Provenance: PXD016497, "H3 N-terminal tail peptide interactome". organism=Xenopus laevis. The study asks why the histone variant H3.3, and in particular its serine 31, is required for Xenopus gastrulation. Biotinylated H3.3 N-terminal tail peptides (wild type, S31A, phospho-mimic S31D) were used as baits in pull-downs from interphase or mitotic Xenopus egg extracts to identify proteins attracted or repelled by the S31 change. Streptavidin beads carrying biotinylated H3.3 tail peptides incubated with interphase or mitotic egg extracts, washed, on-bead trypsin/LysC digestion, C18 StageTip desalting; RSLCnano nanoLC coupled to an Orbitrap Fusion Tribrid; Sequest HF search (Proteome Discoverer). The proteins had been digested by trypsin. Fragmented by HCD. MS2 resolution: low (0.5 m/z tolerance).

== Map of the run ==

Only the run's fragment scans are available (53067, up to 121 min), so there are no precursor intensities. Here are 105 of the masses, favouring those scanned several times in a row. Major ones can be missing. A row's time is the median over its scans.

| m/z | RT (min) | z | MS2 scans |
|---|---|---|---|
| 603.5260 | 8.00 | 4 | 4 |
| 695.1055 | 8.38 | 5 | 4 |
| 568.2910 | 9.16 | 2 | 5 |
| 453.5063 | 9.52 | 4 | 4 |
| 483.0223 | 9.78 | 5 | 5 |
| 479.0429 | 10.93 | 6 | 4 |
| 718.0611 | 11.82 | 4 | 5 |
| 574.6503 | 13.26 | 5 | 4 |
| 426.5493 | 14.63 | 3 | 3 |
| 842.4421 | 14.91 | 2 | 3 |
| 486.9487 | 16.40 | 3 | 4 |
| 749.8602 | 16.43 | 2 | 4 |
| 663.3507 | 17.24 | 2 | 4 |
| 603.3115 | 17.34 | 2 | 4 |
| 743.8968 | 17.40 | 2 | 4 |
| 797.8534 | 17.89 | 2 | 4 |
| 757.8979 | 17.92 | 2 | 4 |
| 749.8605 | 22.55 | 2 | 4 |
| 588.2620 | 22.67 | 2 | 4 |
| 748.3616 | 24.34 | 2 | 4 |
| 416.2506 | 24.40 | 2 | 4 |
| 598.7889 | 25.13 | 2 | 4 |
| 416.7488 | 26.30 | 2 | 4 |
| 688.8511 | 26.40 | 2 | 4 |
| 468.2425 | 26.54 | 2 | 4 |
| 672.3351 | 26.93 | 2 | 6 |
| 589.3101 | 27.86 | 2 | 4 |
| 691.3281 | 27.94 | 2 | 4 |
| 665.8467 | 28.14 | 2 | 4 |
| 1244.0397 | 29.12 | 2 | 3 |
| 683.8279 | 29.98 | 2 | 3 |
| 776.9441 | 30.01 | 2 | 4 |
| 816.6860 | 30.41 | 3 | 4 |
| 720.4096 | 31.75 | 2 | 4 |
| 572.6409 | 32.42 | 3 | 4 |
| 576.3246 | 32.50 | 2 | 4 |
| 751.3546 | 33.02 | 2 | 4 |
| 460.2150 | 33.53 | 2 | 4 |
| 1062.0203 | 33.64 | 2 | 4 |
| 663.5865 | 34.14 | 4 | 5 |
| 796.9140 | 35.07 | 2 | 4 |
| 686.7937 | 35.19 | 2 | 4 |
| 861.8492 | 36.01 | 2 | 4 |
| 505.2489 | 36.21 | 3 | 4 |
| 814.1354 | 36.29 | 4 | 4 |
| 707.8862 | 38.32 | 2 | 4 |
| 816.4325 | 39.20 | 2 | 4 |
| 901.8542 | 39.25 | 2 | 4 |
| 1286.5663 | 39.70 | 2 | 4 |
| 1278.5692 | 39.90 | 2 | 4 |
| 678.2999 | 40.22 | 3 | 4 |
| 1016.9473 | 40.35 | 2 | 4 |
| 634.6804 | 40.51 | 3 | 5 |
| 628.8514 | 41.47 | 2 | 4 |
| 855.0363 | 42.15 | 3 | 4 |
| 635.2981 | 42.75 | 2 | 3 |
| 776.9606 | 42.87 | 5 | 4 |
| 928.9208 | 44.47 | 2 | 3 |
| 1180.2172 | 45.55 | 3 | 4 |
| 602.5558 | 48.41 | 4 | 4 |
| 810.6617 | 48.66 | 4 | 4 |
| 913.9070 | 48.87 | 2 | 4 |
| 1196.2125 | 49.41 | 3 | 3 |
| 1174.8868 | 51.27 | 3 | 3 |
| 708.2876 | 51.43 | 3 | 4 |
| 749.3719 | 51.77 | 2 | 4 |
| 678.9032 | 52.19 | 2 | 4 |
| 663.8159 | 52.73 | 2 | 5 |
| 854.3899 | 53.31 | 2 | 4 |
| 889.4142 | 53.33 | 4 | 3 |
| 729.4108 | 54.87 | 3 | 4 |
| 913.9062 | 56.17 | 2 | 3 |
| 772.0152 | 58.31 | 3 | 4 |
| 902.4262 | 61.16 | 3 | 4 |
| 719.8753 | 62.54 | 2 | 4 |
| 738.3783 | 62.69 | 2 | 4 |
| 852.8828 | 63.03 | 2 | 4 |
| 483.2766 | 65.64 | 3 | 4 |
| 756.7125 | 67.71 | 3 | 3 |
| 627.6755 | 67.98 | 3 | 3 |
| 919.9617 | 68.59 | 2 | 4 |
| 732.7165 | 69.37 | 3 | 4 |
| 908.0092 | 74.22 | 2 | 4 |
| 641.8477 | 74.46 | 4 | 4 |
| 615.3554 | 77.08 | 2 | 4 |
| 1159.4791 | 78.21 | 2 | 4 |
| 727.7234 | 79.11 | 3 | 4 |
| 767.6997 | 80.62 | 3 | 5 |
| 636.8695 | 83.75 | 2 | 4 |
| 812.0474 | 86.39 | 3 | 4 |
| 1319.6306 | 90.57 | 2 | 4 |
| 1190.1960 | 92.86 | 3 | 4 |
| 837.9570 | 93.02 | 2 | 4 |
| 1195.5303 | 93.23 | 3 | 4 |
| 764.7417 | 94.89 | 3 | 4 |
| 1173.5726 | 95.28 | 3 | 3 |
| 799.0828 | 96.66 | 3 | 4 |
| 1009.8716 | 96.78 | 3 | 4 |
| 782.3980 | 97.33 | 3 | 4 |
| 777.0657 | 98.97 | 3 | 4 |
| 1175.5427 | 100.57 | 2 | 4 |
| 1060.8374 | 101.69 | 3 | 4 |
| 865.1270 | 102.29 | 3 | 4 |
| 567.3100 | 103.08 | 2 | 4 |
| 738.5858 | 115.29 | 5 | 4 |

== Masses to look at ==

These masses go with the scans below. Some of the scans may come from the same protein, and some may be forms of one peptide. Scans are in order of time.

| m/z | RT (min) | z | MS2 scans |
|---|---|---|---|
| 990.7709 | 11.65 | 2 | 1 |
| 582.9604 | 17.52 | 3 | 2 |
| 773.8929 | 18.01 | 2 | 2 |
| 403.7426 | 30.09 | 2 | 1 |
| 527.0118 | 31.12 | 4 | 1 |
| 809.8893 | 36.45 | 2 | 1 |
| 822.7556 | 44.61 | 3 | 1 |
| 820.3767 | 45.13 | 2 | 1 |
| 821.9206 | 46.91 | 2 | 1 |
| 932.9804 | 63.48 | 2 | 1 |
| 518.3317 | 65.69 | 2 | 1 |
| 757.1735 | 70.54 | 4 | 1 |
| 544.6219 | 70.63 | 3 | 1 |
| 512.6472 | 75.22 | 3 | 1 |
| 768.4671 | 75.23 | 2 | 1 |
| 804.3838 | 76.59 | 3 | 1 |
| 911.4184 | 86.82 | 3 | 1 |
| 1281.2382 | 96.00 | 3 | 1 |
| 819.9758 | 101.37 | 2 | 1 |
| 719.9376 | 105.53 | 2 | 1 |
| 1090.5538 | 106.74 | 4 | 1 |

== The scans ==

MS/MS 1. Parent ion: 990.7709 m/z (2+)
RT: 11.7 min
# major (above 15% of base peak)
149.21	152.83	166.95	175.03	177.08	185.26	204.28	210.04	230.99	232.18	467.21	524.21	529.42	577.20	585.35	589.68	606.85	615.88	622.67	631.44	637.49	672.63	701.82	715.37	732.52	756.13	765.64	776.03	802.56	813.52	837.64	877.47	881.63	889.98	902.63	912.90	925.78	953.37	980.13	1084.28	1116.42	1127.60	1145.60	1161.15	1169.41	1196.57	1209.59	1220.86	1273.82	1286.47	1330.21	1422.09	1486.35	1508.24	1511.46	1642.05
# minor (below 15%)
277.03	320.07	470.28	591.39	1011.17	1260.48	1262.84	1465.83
Proposed sequence: no reliable match

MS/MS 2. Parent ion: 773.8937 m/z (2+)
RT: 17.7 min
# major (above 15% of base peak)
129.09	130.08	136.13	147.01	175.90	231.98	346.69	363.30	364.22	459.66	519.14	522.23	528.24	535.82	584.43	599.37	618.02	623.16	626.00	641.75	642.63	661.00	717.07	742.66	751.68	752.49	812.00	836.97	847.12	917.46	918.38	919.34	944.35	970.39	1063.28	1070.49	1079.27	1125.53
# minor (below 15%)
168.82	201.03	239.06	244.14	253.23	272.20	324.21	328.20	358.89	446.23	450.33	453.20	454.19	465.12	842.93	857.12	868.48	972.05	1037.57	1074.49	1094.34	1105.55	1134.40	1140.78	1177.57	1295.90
Proposed sequence: not identified

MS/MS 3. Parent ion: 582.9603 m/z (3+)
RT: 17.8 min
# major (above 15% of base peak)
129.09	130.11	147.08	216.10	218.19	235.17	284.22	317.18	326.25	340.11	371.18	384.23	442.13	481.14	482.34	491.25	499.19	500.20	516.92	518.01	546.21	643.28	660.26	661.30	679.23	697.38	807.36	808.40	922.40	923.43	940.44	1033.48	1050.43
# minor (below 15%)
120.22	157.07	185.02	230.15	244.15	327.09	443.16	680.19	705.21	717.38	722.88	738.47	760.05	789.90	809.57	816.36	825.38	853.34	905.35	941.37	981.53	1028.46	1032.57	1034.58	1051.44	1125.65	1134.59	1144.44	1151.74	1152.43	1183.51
Proposed sequence: KSPADPTQDFNTQVAK
How sure: firm
Competing matches: nothing close
Source protein: Ubiquitin carboxyl-terminal hydrolase (usp5.S, A0A8J0T4P2)
Peak annotations:
129.09 y1-H2O
147.08 y1
157.07 b3²⁺
216.10 b2
218.19 y2
317.18 y3
384.23 b4
481.14 b5-H2O
499.19 b5
500.20 b5 13C
516.92 y9-H2O²⁺
546.21 y5
660.26 y6
661.30 y6 13C
679.23 b7-H2O
680.19 b7-H2O 13C
697.38 b7
807.36 y7
808.40 y7 13C
825.38 b8
905.35 y8-NH3
922.40 y8
923.43 y8 13C
940.44 b9
941.37 b9 13C
1032.57 y9-H2O
1033.48 y9-NH3
1034.58 y9-NH3 13C
1050.43 y9
1051.44 y9 13C
1134.59 y10-NH3
1183.51 b11-H2O

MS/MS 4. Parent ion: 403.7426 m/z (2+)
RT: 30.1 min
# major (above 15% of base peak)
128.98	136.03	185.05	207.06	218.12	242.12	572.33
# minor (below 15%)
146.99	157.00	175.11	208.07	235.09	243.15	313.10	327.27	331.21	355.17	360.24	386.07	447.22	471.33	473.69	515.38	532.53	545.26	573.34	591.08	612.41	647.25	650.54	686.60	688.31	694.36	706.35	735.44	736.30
Proposed sequence: AYGLALAK
How sure: good
Competing matches: nothing close
Source protein: transketolase (tktl2.L, Q9I8J7)
Peak annotations:
136.03 Imm-Y
146.99 y1
207.06 a2
218.12 y2
235.09 b2
313.10 y3-H2O
331.21 y3
515.38 y5
572.33 y6
573.34 y6 13C
735.44 y7

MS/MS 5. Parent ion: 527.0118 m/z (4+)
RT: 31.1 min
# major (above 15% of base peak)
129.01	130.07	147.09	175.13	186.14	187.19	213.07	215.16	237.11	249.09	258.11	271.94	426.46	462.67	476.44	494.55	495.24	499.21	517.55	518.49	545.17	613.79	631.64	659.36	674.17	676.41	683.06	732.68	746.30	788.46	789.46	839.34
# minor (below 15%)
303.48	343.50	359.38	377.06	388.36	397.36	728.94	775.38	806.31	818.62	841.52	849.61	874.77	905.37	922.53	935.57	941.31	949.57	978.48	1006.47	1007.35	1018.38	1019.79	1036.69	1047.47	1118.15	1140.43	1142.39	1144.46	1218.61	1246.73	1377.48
Proposed sequence: none found

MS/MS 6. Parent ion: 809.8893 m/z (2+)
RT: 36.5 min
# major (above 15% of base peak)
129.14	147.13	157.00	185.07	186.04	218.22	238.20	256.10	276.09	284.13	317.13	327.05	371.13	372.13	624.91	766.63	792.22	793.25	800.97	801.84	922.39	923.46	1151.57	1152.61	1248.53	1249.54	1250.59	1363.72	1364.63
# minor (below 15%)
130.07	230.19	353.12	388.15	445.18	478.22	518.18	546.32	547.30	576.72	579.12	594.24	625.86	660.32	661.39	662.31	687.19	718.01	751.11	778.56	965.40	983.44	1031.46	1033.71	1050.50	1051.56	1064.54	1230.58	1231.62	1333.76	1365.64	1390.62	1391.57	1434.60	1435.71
Relative to scan 3, this peptide measures about 128.10 Da lighter. Shared peaks include that scan's y1, y2, y3, y5, y6, y8 and y9. Moved by the same mass: scan 3's b4 to 256.10 (b3 here), b5 to 371.13 (b4 here).
Proposed sequence: SPADPTQDFNTQVAK
How sure: firm
Competing matches: nothing close
Source protein: Ubiquitin carboxyl-terminal hydrolase (usp5.S, A0A8J0T4P2)
Peak annotations:
129.14 y1-H2O
147.13 y1
157.00 a2
185.07 b2
218.22 y2
238.20 b3-H2O
256.10 b3
317.13 y3
353.12 b4-H2O
371.13 b4
372.13 b4 13C
445.18 y4
546.32 y5
576.72 y10²⁺
624.91 y11²⁺
660.32 y6
718.01 y13²⁺
766.63 y14²⁺
800.97 parent-H2O²⁺
922.39 y8
923.46 y8 13C
1050.50 y9
1151.57 y10
1152.61 y10 13C
1230.58 y11-H2O
1248.53 y11
1249.54 y11 13C
1363.72 y12
1364.63 y12 13C
1434.60 y13
1435.71 y13 13C

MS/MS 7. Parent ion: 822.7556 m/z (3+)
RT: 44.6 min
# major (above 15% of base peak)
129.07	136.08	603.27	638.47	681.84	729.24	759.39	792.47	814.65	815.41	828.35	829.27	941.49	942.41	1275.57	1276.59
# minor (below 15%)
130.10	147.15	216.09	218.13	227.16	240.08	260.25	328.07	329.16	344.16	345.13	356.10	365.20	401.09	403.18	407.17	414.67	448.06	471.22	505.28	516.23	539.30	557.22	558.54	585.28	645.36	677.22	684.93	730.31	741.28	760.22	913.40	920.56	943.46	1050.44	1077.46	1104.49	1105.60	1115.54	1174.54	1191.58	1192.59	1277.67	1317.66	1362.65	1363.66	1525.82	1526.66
Proposed sequence: TSRPDTAVIYSPEEKFEIGQAK
How sure: firm
Competing matches: nothing close
Source protein: transketolase (tktl2.L, Q9I8J7)
Peak annotations:
129.07 y1-H2O
136.08 Imm-Y
147.15 y1
218.13 y2
329.16 y3-NH3
365.20 b7²⁺
403.18 y4
414.67 b8²⁺
471.22 b9²⁺
516.23 y5
539.30 b5-H2O
557.22 b5
638.47 y11²⁺
645.36 y6
681.84 y12²⁺
729.24 b7
730.31 b7 13C
792.47 y7
828.35 b8
829.27 b8 13C
920.56 y8
941.49 b9
942.41 b9 13C
1104.49 b10
1191.58 b11
1275.57 y11
1362.65 y12
1363.66 y12 13C
1525.82 y13
1526.66 y13 13C

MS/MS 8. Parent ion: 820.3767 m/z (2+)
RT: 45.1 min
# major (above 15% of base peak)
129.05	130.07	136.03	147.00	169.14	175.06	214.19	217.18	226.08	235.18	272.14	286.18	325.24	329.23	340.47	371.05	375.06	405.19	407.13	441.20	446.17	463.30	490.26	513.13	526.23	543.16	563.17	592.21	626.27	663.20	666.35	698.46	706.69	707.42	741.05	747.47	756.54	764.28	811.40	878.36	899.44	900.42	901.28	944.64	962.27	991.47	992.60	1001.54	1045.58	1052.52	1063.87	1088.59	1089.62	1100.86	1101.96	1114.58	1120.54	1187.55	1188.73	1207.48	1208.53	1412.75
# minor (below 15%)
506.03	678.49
Proposed sequence: LGDFSELNTAESNDK
How sure: firm
Competing matches: nothing close
Source protein: Centromere-associated protein E (cenpe.L, A0A1L8HV01)
Peak annotations:
129.05 y1-H2O
147.00 y1
286.18 b3
405.19 a4
446.17 y4-NH3
463.30 y4
592.21 y5
663.20 y6
764.28 y7
811.40 parent-H2O²⁺
878.36 y8
991.47 y9
992.60 y9 13C
1120.54 y10
1207.48 y11
1208.53 y11 13C

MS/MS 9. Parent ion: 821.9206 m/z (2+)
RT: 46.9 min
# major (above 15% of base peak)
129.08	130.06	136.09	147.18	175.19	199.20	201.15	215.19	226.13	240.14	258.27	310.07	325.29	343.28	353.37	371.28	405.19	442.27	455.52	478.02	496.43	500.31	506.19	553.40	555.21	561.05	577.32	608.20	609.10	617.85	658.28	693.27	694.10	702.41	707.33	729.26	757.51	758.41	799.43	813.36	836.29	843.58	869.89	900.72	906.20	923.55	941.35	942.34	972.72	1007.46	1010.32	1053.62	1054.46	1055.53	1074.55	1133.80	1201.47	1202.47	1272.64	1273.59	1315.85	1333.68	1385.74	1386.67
Proposed sequence: KELAFLDDSNTVYK
How sure: firm
Competing matches: nothing close
Source protein: Prefoldin subunit 6 (XELAEV_18042420mg, A0A974C443)
Peak annotations:
129.08 y1-H2O
136.09 Imm-Y
147.18 y1
240.14 b2-H2O
258.27 b2
310.07 y2
343.28 a3
353.37 b3-H2O
371.28 b3
442.27 b4
617.85 b11²⁺
702.41 b6
799.43 b7-H2O
941.35 y8
1054.46 y9
1201.47 y10
1202.47 y10 13C
1272.64 y11
1273.59 y11 13C
1333.68 b12
1385.74 y12
1386.67 y12 13C

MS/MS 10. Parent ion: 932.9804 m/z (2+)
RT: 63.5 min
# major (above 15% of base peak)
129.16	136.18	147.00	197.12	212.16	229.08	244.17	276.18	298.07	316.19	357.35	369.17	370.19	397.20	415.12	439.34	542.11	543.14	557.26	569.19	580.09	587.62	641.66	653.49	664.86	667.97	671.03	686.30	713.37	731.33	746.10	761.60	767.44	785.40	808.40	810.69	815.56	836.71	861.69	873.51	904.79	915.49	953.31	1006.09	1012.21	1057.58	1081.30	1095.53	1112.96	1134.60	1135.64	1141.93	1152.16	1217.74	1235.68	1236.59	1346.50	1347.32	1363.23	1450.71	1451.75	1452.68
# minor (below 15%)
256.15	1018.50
Proposed sequence: LDSVSQTPSSYIETLPK
How sure: firm
Competing matches: nothing close
Source protein: Nucleosome assembly protein 1-like 4 isoform X1 (nap1l4.S, A0A8J0V1H0)
Peak annotations:
129.16 y1-H2O
136.18 Imm-Y
147.00 y1
229.08 b2
244.17 y2
298.07 b3-H2O
316.19 b3
357.35 y3
397.20 b4-H2O
415.12 b4
713.37 b7-H2O
731.33 b7
915.49 b9
1134.60 y10
1135.64 y10 13C
1235.68 y11
1236.59 y11 13C
1450.71 y13
1451.75 y13 13C

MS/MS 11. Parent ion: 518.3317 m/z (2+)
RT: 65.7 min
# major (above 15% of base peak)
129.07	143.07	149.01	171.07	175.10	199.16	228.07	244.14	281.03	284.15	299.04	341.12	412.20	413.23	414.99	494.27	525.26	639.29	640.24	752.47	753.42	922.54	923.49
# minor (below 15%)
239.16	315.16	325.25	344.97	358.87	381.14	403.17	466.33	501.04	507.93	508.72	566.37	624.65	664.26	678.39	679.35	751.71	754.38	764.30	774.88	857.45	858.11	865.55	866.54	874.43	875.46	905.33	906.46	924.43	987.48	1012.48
Proposed sequence: LGLLNLPAPK
How sure: firm
Competing matches: nothing close
Source protein: Cell division cycle 5-like protein (cdc5l.L, A1A5J6)
Peak annotations:
129.07 y1-H2O
143.07 a2
171.07 b2
244.14 y2
284.15 b3
315.16 y3
412.20 y4
413.23 y4 13C
494.27 b5-NH3
525.26 y5
639.29 y6
640.24 y6 13C
752.47 y7
753.42 y7 13C
865.55 y8
922.54 y9
923.49 y9 13C

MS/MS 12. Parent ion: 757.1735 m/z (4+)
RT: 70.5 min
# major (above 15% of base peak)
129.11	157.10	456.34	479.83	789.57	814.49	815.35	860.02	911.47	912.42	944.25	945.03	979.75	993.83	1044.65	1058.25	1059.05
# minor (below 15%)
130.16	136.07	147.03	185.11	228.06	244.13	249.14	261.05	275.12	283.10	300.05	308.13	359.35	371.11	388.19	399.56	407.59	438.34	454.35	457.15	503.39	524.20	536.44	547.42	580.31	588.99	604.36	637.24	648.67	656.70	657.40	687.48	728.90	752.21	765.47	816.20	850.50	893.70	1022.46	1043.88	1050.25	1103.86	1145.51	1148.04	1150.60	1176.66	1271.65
Proposed sequence: ALPRPSEVNETILRPVNVEPPLTDLQK
How sure: firm
Competing matches: nothing close
Source protein: Cell division cycle 5-like protein (cdc5l.L, A1A5J6)
Peak annotations:
129.11 y1-H2O
147.03 y1
157.10 a2
185.11 b2
275.12 y2
359.35 y6²⁺
388.19 y3
438.34 b4
456.34 y8²⁺
503.39 y4
547.42 b10²⁺
604.36 y5
814.49 y7
850.50 b8
860.02 y15²⁺
911.47 y8
912.42 y8 13C
944.25 b17²⁺
979.75 y26-H2O³⁺
993.83 b18²⁺
1022.46 y9-H2O or y18-H2O²⁺
1058.25 b19²⁺
1176.66 b11-H2O

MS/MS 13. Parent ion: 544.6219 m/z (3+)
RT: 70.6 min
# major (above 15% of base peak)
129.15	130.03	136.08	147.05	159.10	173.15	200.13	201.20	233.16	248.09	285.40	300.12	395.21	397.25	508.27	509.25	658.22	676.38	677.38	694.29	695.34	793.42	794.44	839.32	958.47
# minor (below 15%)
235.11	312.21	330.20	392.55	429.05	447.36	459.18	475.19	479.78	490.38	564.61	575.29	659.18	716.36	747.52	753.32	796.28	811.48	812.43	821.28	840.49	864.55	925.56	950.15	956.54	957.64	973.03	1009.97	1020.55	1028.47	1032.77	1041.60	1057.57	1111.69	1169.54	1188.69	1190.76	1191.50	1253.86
Proposed sequence: AKFPMTYVGELFTK
How sure: firm
Competing matches: nothing close
Source protein: Leukocyte elastase inhibitor (serpinb6.L, Q7SYX2)
Peak annotations:
129.15 y1-H2O
136.08 Imm-Y
147.05 y1
200.13 b2
248.09 y2
330.20 b3-NH3
395.21 y3
397.25 y7²⁺
508.27 y4
575.29 b5
658.22 b6-H2O
659.18 b6-H2O 13C
676.38 b6
694.29 y6
695.34 y6 13C
793.42 y7
839.32 b7
840.49 b7 13C
956.54 y8
957.64 y8 13C
1057.57 y9
1188.69 y10

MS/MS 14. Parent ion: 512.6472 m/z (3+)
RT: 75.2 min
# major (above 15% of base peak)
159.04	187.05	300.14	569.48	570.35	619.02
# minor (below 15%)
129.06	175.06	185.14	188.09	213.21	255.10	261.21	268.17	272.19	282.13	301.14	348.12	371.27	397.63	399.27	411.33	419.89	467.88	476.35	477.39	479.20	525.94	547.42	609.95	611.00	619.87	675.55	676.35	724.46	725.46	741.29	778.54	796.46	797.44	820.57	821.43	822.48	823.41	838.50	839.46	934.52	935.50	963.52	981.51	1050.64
Proposed sequence: DALVSVLPTIRVPR
How sure: firm
Competing matches: nothing close
Source protein: Ubiquitin carboxyl-terminal hydrolase (usp5.S, A0A8J0T4P2)
Peak annotations:
159.04 a2
175.06 y1
187.05 b2
255.10 y2-NH3
300.14 b3
399.27 b4
419.89 y7²⁺
476.35 y8²⁺
525.94 y9²⁺
569.48 y10²⁺
609.95 y11-H2O²⁺
619.02 y11²⁺
675.55 y12²⁺
724.46 y6-NH3
725.46 y6-NH3 13C
821.43 y7-NH3
822.48 y7-NH3 13C
838.50 y7
839.46 y7 13C
1050.64 y9

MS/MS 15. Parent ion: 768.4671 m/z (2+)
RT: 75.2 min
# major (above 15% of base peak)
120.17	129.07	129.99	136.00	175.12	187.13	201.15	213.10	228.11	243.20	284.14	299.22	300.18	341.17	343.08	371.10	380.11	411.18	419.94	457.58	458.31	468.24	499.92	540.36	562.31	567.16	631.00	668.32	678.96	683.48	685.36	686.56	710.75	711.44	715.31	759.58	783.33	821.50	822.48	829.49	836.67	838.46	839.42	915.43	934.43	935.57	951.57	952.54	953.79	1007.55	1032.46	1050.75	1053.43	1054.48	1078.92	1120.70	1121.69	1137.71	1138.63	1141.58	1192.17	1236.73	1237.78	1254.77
The same neutral mass as scan 14, at another charge and at about the same time. Recurring here: that scan's b2, b3, y1, y7, y7²⁺ and y9.
Proposed sequence: DALVSVLPTIRVPR
How sure: firm
Competing matches: nothing close
Source protein: Ubiquitin carboxyl-terminal hydrolase (usp5.S, A0A8J0T4P2)
Peak annotations:
175.12 y1
187.13 b2
300.18 b3
371.10 y3 or a4
419.94 y7²⁺
458.31 a5
468.24 b5-H2O
711.44 y13²⁺
759.58 parent-H2O²⁺
838.46 y7
839.42 y7 13C
951.57 y8
952.54 y8 13C
1050.75 y9
1137.71 y10
1138.63 y10 13C
1236.73 y11
1237.78 y11 13C

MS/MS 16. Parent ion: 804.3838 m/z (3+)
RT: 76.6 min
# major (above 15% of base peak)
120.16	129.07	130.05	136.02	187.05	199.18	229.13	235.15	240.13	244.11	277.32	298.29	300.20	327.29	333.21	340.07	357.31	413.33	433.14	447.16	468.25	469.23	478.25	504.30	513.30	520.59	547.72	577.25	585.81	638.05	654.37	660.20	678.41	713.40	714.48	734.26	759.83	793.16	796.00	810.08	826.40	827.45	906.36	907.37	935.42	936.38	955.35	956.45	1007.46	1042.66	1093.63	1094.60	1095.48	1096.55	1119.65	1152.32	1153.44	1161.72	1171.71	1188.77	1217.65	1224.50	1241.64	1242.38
Proposed sequence: RLEQWLEQSFSTGDWTSNAR
How sure: firm
Competing matches: nothing close
Source protein: Methionine--tRNA ligase, cytoplasmic (mars1, Q6PF21)
Peak annotations:
120.16 Imm-F
129.07 a1
136.02 b2²⁺
229.13 y2-NH3
357.31 b5²⁺
447.16 y4
478.25 b7²⁺
504.30 y9²⁺
547.72 y10²⁺
585.81 b9²⁺
713.40 b5
734.26 y6
793.16 y14²⁺
826.40 b6
906.36 y8
955.35 b7
1007.46 y9
1094.60 y10
1095.48 y10 13C
1224.50 y11-NH3
1241.64 y11

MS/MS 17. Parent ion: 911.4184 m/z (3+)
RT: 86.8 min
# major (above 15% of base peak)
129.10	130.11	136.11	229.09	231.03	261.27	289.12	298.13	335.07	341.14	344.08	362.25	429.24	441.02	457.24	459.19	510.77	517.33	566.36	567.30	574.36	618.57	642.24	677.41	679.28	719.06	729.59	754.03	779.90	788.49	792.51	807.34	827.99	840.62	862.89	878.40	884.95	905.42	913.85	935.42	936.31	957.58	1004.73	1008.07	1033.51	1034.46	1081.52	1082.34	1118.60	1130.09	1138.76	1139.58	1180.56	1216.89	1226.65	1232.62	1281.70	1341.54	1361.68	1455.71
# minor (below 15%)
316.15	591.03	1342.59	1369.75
Proposed sequence: [Gln->pyro-Glu]-QLPDKWQHDLFDSGFGAGAGMETGGK
How sure: good
Competing matches: nothing close
Source protein: THO complex subunit 4-A (alyref-a, Q58EA2)
Peak annotations:
129.10 y1-H2O
261.27 y3
362.25 y4
566.36 b9²⁺
679.28 y7
754.03 b12²⁺
788.49 b13-H2O²⁺
792.51 y17-H2O²⁺
807.34 y9
862.89 b25³⁺
878.40 y10
905.42 parent-H2O³⁺
935.42 y11
936.31 y11 13C
1226.65 y14 or b10-H2O
1341.54 y15
1342.59 y15 13C

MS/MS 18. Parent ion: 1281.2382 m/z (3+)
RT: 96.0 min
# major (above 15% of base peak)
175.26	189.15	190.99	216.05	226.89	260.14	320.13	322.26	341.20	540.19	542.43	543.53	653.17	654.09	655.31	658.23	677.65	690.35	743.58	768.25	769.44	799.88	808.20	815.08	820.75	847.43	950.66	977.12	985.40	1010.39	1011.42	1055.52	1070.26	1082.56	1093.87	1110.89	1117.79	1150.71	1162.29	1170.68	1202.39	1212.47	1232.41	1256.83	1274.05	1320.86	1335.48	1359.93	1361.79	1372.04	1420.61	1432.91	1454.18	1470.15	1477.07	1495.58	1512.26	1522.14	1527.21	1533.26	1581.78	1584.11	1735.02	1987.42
Proposed sequence: MGAISQSNVN[Deamidated]LCGSHCGVSIGEDGPSQMALEDLSMFR
How sure: speculative
Competing matches: MGAISQSN[Deamidated]VNLCGSHCGVSIGEDGPSQMALEDLSMFR (speculative); MGAISQSNVNLCGSHCGVSIGEDGPSQ[Deamidated]MALEDLSMFR (speculative); MGAISQ[Deamidated]SNVNLCGSHCGVSIGEDGPSQMALEDLSMFR (speculative)
Too few site-determining ions to place the modification firmly.
Source protein: transketolase (tktl2.L, Q9I8J7), if the peptide is right
Peak annotations (top candidate):
175.26 y1
189.15 b2
260.14 b3
322.26 y2
540.19 y4
653.17 y5
658.23 b7-NH3
768.25 y6
985.40 b10-H2O
1010.39 y8
1011.42 y8 13C
1082.56 y20-H2O²⁺
1150.71 b24-H2O²⁺
1212.47 y10
1372.04 b28-H2O²⁺
1420.61 y27²⁺
1527.21 y29²⁺
1581.78 y14
1584.11 y30²⁺
1735.02 y33²⁺

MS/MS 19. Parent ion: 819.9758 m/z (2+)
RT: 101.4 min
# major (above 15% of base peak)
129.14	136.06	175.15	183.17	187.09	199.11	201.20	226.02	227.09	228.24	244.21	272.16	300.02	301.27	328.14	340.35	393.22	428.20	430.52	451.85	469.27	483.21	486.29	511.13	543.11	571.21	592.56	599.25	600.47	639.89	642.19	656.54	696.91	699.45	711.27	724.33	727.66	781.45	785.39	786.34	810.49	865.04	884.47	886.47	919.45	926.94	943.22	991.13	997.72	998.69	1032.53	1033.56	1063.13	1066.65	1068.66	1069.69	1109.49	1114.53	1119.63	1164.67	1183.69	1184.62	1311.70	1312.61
Proposed sequence: [Acetyl]-ADVKDALVSVLPTIR
How sure: firm
Competing matches: nothing close
Source protein: Ubiquitin carboxyl-terminal hydrolase (usp5.S, A0A8J0T4P2)
Peak annotations:
175.15 y1
201.20 a2
300.02 a3
328.14 b3
393.22 y7²⁺
428.20 a4
469.27 y4-NH3
486.29 y4
571.21 b5
592.56 y11²⁺
599.25 y5
642.19 b6
656.54 y12²⁺
785.39 y7
786.34 y7 13C
884.47 y8
997.72 y9
1068.66 y10
1069.69 y10 13C
1183.69 y11
1184.62 y11 13C
1311.70 y12
1312.61 y12 13C

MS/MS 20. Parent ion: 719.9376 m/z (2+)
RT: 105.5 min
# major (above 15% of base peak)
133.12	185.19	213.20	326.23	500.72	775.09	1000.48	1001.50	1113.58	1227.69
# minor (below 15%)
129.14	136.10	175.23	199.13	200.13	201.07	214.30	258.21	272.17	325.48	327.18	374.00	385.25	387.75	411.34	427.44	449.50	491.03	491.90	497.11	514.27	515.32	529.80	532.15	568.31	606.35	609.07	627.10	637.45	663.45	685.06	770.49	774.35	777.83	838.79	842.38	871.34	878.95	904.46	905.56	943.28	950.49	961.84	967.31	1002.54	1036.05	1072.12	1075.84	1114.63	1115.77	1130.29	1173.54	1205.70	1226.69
Proposed sequence: LVILPEFLEIPR
How sure: firm
Competing matches: nothing close
Source protein: Ubiquitin carboxyl-terminal hydrolase (usp5.S, A0A8J0T4P2)
Peak annotations:
175.23 y1
185.19 a2
213.20 b2
272.17 y2
326.23 b3
385.25 y3
387.75 y6²⁺
411.34 a4
500.72 y8²⁺
514.27 y4
637.45 a6
663.45 y11²⁺
774.35 y6
1000.48 y8
1001.50 y8 13C
1113.58 y9
1114.63 y9 13C
1226.69 y10

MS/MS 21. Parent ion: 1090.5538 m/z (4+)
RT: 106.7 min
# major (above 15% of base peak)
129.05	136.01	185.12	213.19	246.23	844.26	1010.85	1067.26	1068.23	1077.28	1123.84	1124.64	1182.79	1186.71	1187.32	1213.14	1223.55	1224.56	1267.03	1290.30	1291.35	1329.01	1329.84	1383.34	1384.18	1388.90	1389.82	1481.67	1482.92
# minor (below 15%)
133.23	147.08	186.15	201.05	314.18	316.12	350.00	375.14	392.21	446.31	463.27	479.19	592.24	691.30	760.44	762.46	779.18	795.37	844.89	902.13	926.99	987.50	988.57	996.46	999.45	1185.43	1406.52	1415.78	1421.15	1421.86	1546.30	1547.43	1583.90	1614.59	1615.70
Proposed sequence: VLYDAEISQIHQSVTDTNVILSMDNSRNLDLDSIIAEVK
How sure: good
Competing matches: nothing close
Source protein: Keratin, type II cytoskeletal 2 epidermal (KRT2, P35908, Homo sapiens) (or a close relative), a common contaminant
Peak annotations:
129.05 y1-H2O
136.01 Imm-Y
147.08 y1
185.12 a2
213.19 b2
246.23 y2
375.14 y3
446.31 y4
463.27 a4
691.30 b6
844.26 y15²⁺
987.50 y9
988.57 y27³⁺
1010.85 b27³⁺ or y18²⁺
1067.26 y19²⁺
1123.84 y20²⁺
1267.03 y34³⁺
1329.01 y36³⁺ or b36³⁺
1329.84 y12
1383.34 y37³⁺
1388.90 y25²⁺
1421.15 y38³⁺
1481.67 y27²⁺
1583.90 b14
1614.59 y29²⁺

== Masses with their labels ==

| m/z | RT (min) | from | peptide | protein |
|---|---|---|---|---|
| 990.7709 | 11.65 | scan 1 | no label | - |
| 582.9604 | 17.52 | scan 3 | KSPADPTQDFNTQVAK | usp5.S |
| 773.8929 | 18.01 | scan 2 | no label | - |
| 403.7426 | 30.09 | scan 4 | AYGLALAK | tktl2.L |
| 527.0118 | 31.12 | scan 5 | no label | - |
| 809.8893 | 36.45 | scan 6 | SPADPTQDFNTQVAK | usp5.S |
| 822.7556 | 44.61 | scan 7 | TSRPDTAVIYSPEEKFEIGQAK | tktl2.L |
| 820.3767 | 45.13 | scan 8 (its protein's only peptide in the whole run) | LGDFSELNTAESNDK | cenpe.L (rests on one peptide) |
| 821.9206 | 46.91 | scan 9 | KELAFLDDSNTVYK | Prefoldin subunit 6 (A0A974C443) |
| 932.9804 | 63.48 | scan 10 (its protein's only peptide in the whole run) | LDSVSQTPSSYIETLPK | nap1l4.S (rests on one peptide) |
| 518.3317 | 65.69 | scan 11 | LGLLNLPAPK | cdc5l.L |
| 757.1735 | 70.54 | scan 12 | ALPRPSEVNETILRPVNVEPPLTDLQK | cdc5l.L |
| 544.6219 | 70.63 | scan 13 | AKFPMTYVGELFTK | serpinb6.L |
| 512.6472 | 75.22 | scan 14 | DALVSVLPTIRVPR | usp5.S |
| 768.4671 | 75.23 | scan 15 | DALVSVLPTIRVPR | usp5.S |
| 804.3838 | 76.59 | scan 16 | RLEQWLEQSFSTGDWTSNAR | mars1 |
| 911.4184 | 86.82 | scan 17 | [Gln->pyro-Glu]-QLPDKWQHDLFDSGFGAGAGMETGGK | alyref-a |
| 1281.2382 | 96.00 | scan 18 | MGAISQSNVN[Deamidated]LCGSHCGVSIGEDGPSQMALEDLSMFR (only a guess) | tktl2.L, if the peptide is right |
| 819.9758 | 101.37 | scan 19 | [Acetyl]-ADVKDALVSVLPTIR | usp5.S |
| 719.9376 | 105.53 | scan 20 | LVILPEFLEIPR | usp5.S |
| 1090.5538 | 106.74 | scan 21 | VLYDAEISQIHQSVTDTNVILSMDNSRNLDLDSIIAEVK | KRT2 of Homo sapiens (or a close relative), a contaminant |

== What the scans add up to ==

- Scans 3, 6, 14, 15, 19 and 20: 5 peptides of Ubiquitin carboxyl-terminal hydrolase (usp5.S, A0A8J0T4P2). These scans cover residues 2-19, 121-132 and 363-378 of its 855 residues.
- Scans 4 and 7: 2 peptides of transketolase (tktl2.L, Q9I8J7). These scans cover residues 323-330 and 475-496 of its 625 residues. Scan 18 may belong here too.
- Scans 11 and 12: 2 peptides of Cell division cycle 5-like protein (cdc5l.L, A1A5J6). These scans cover residues 479-488 and 545-571 of its 804 residues.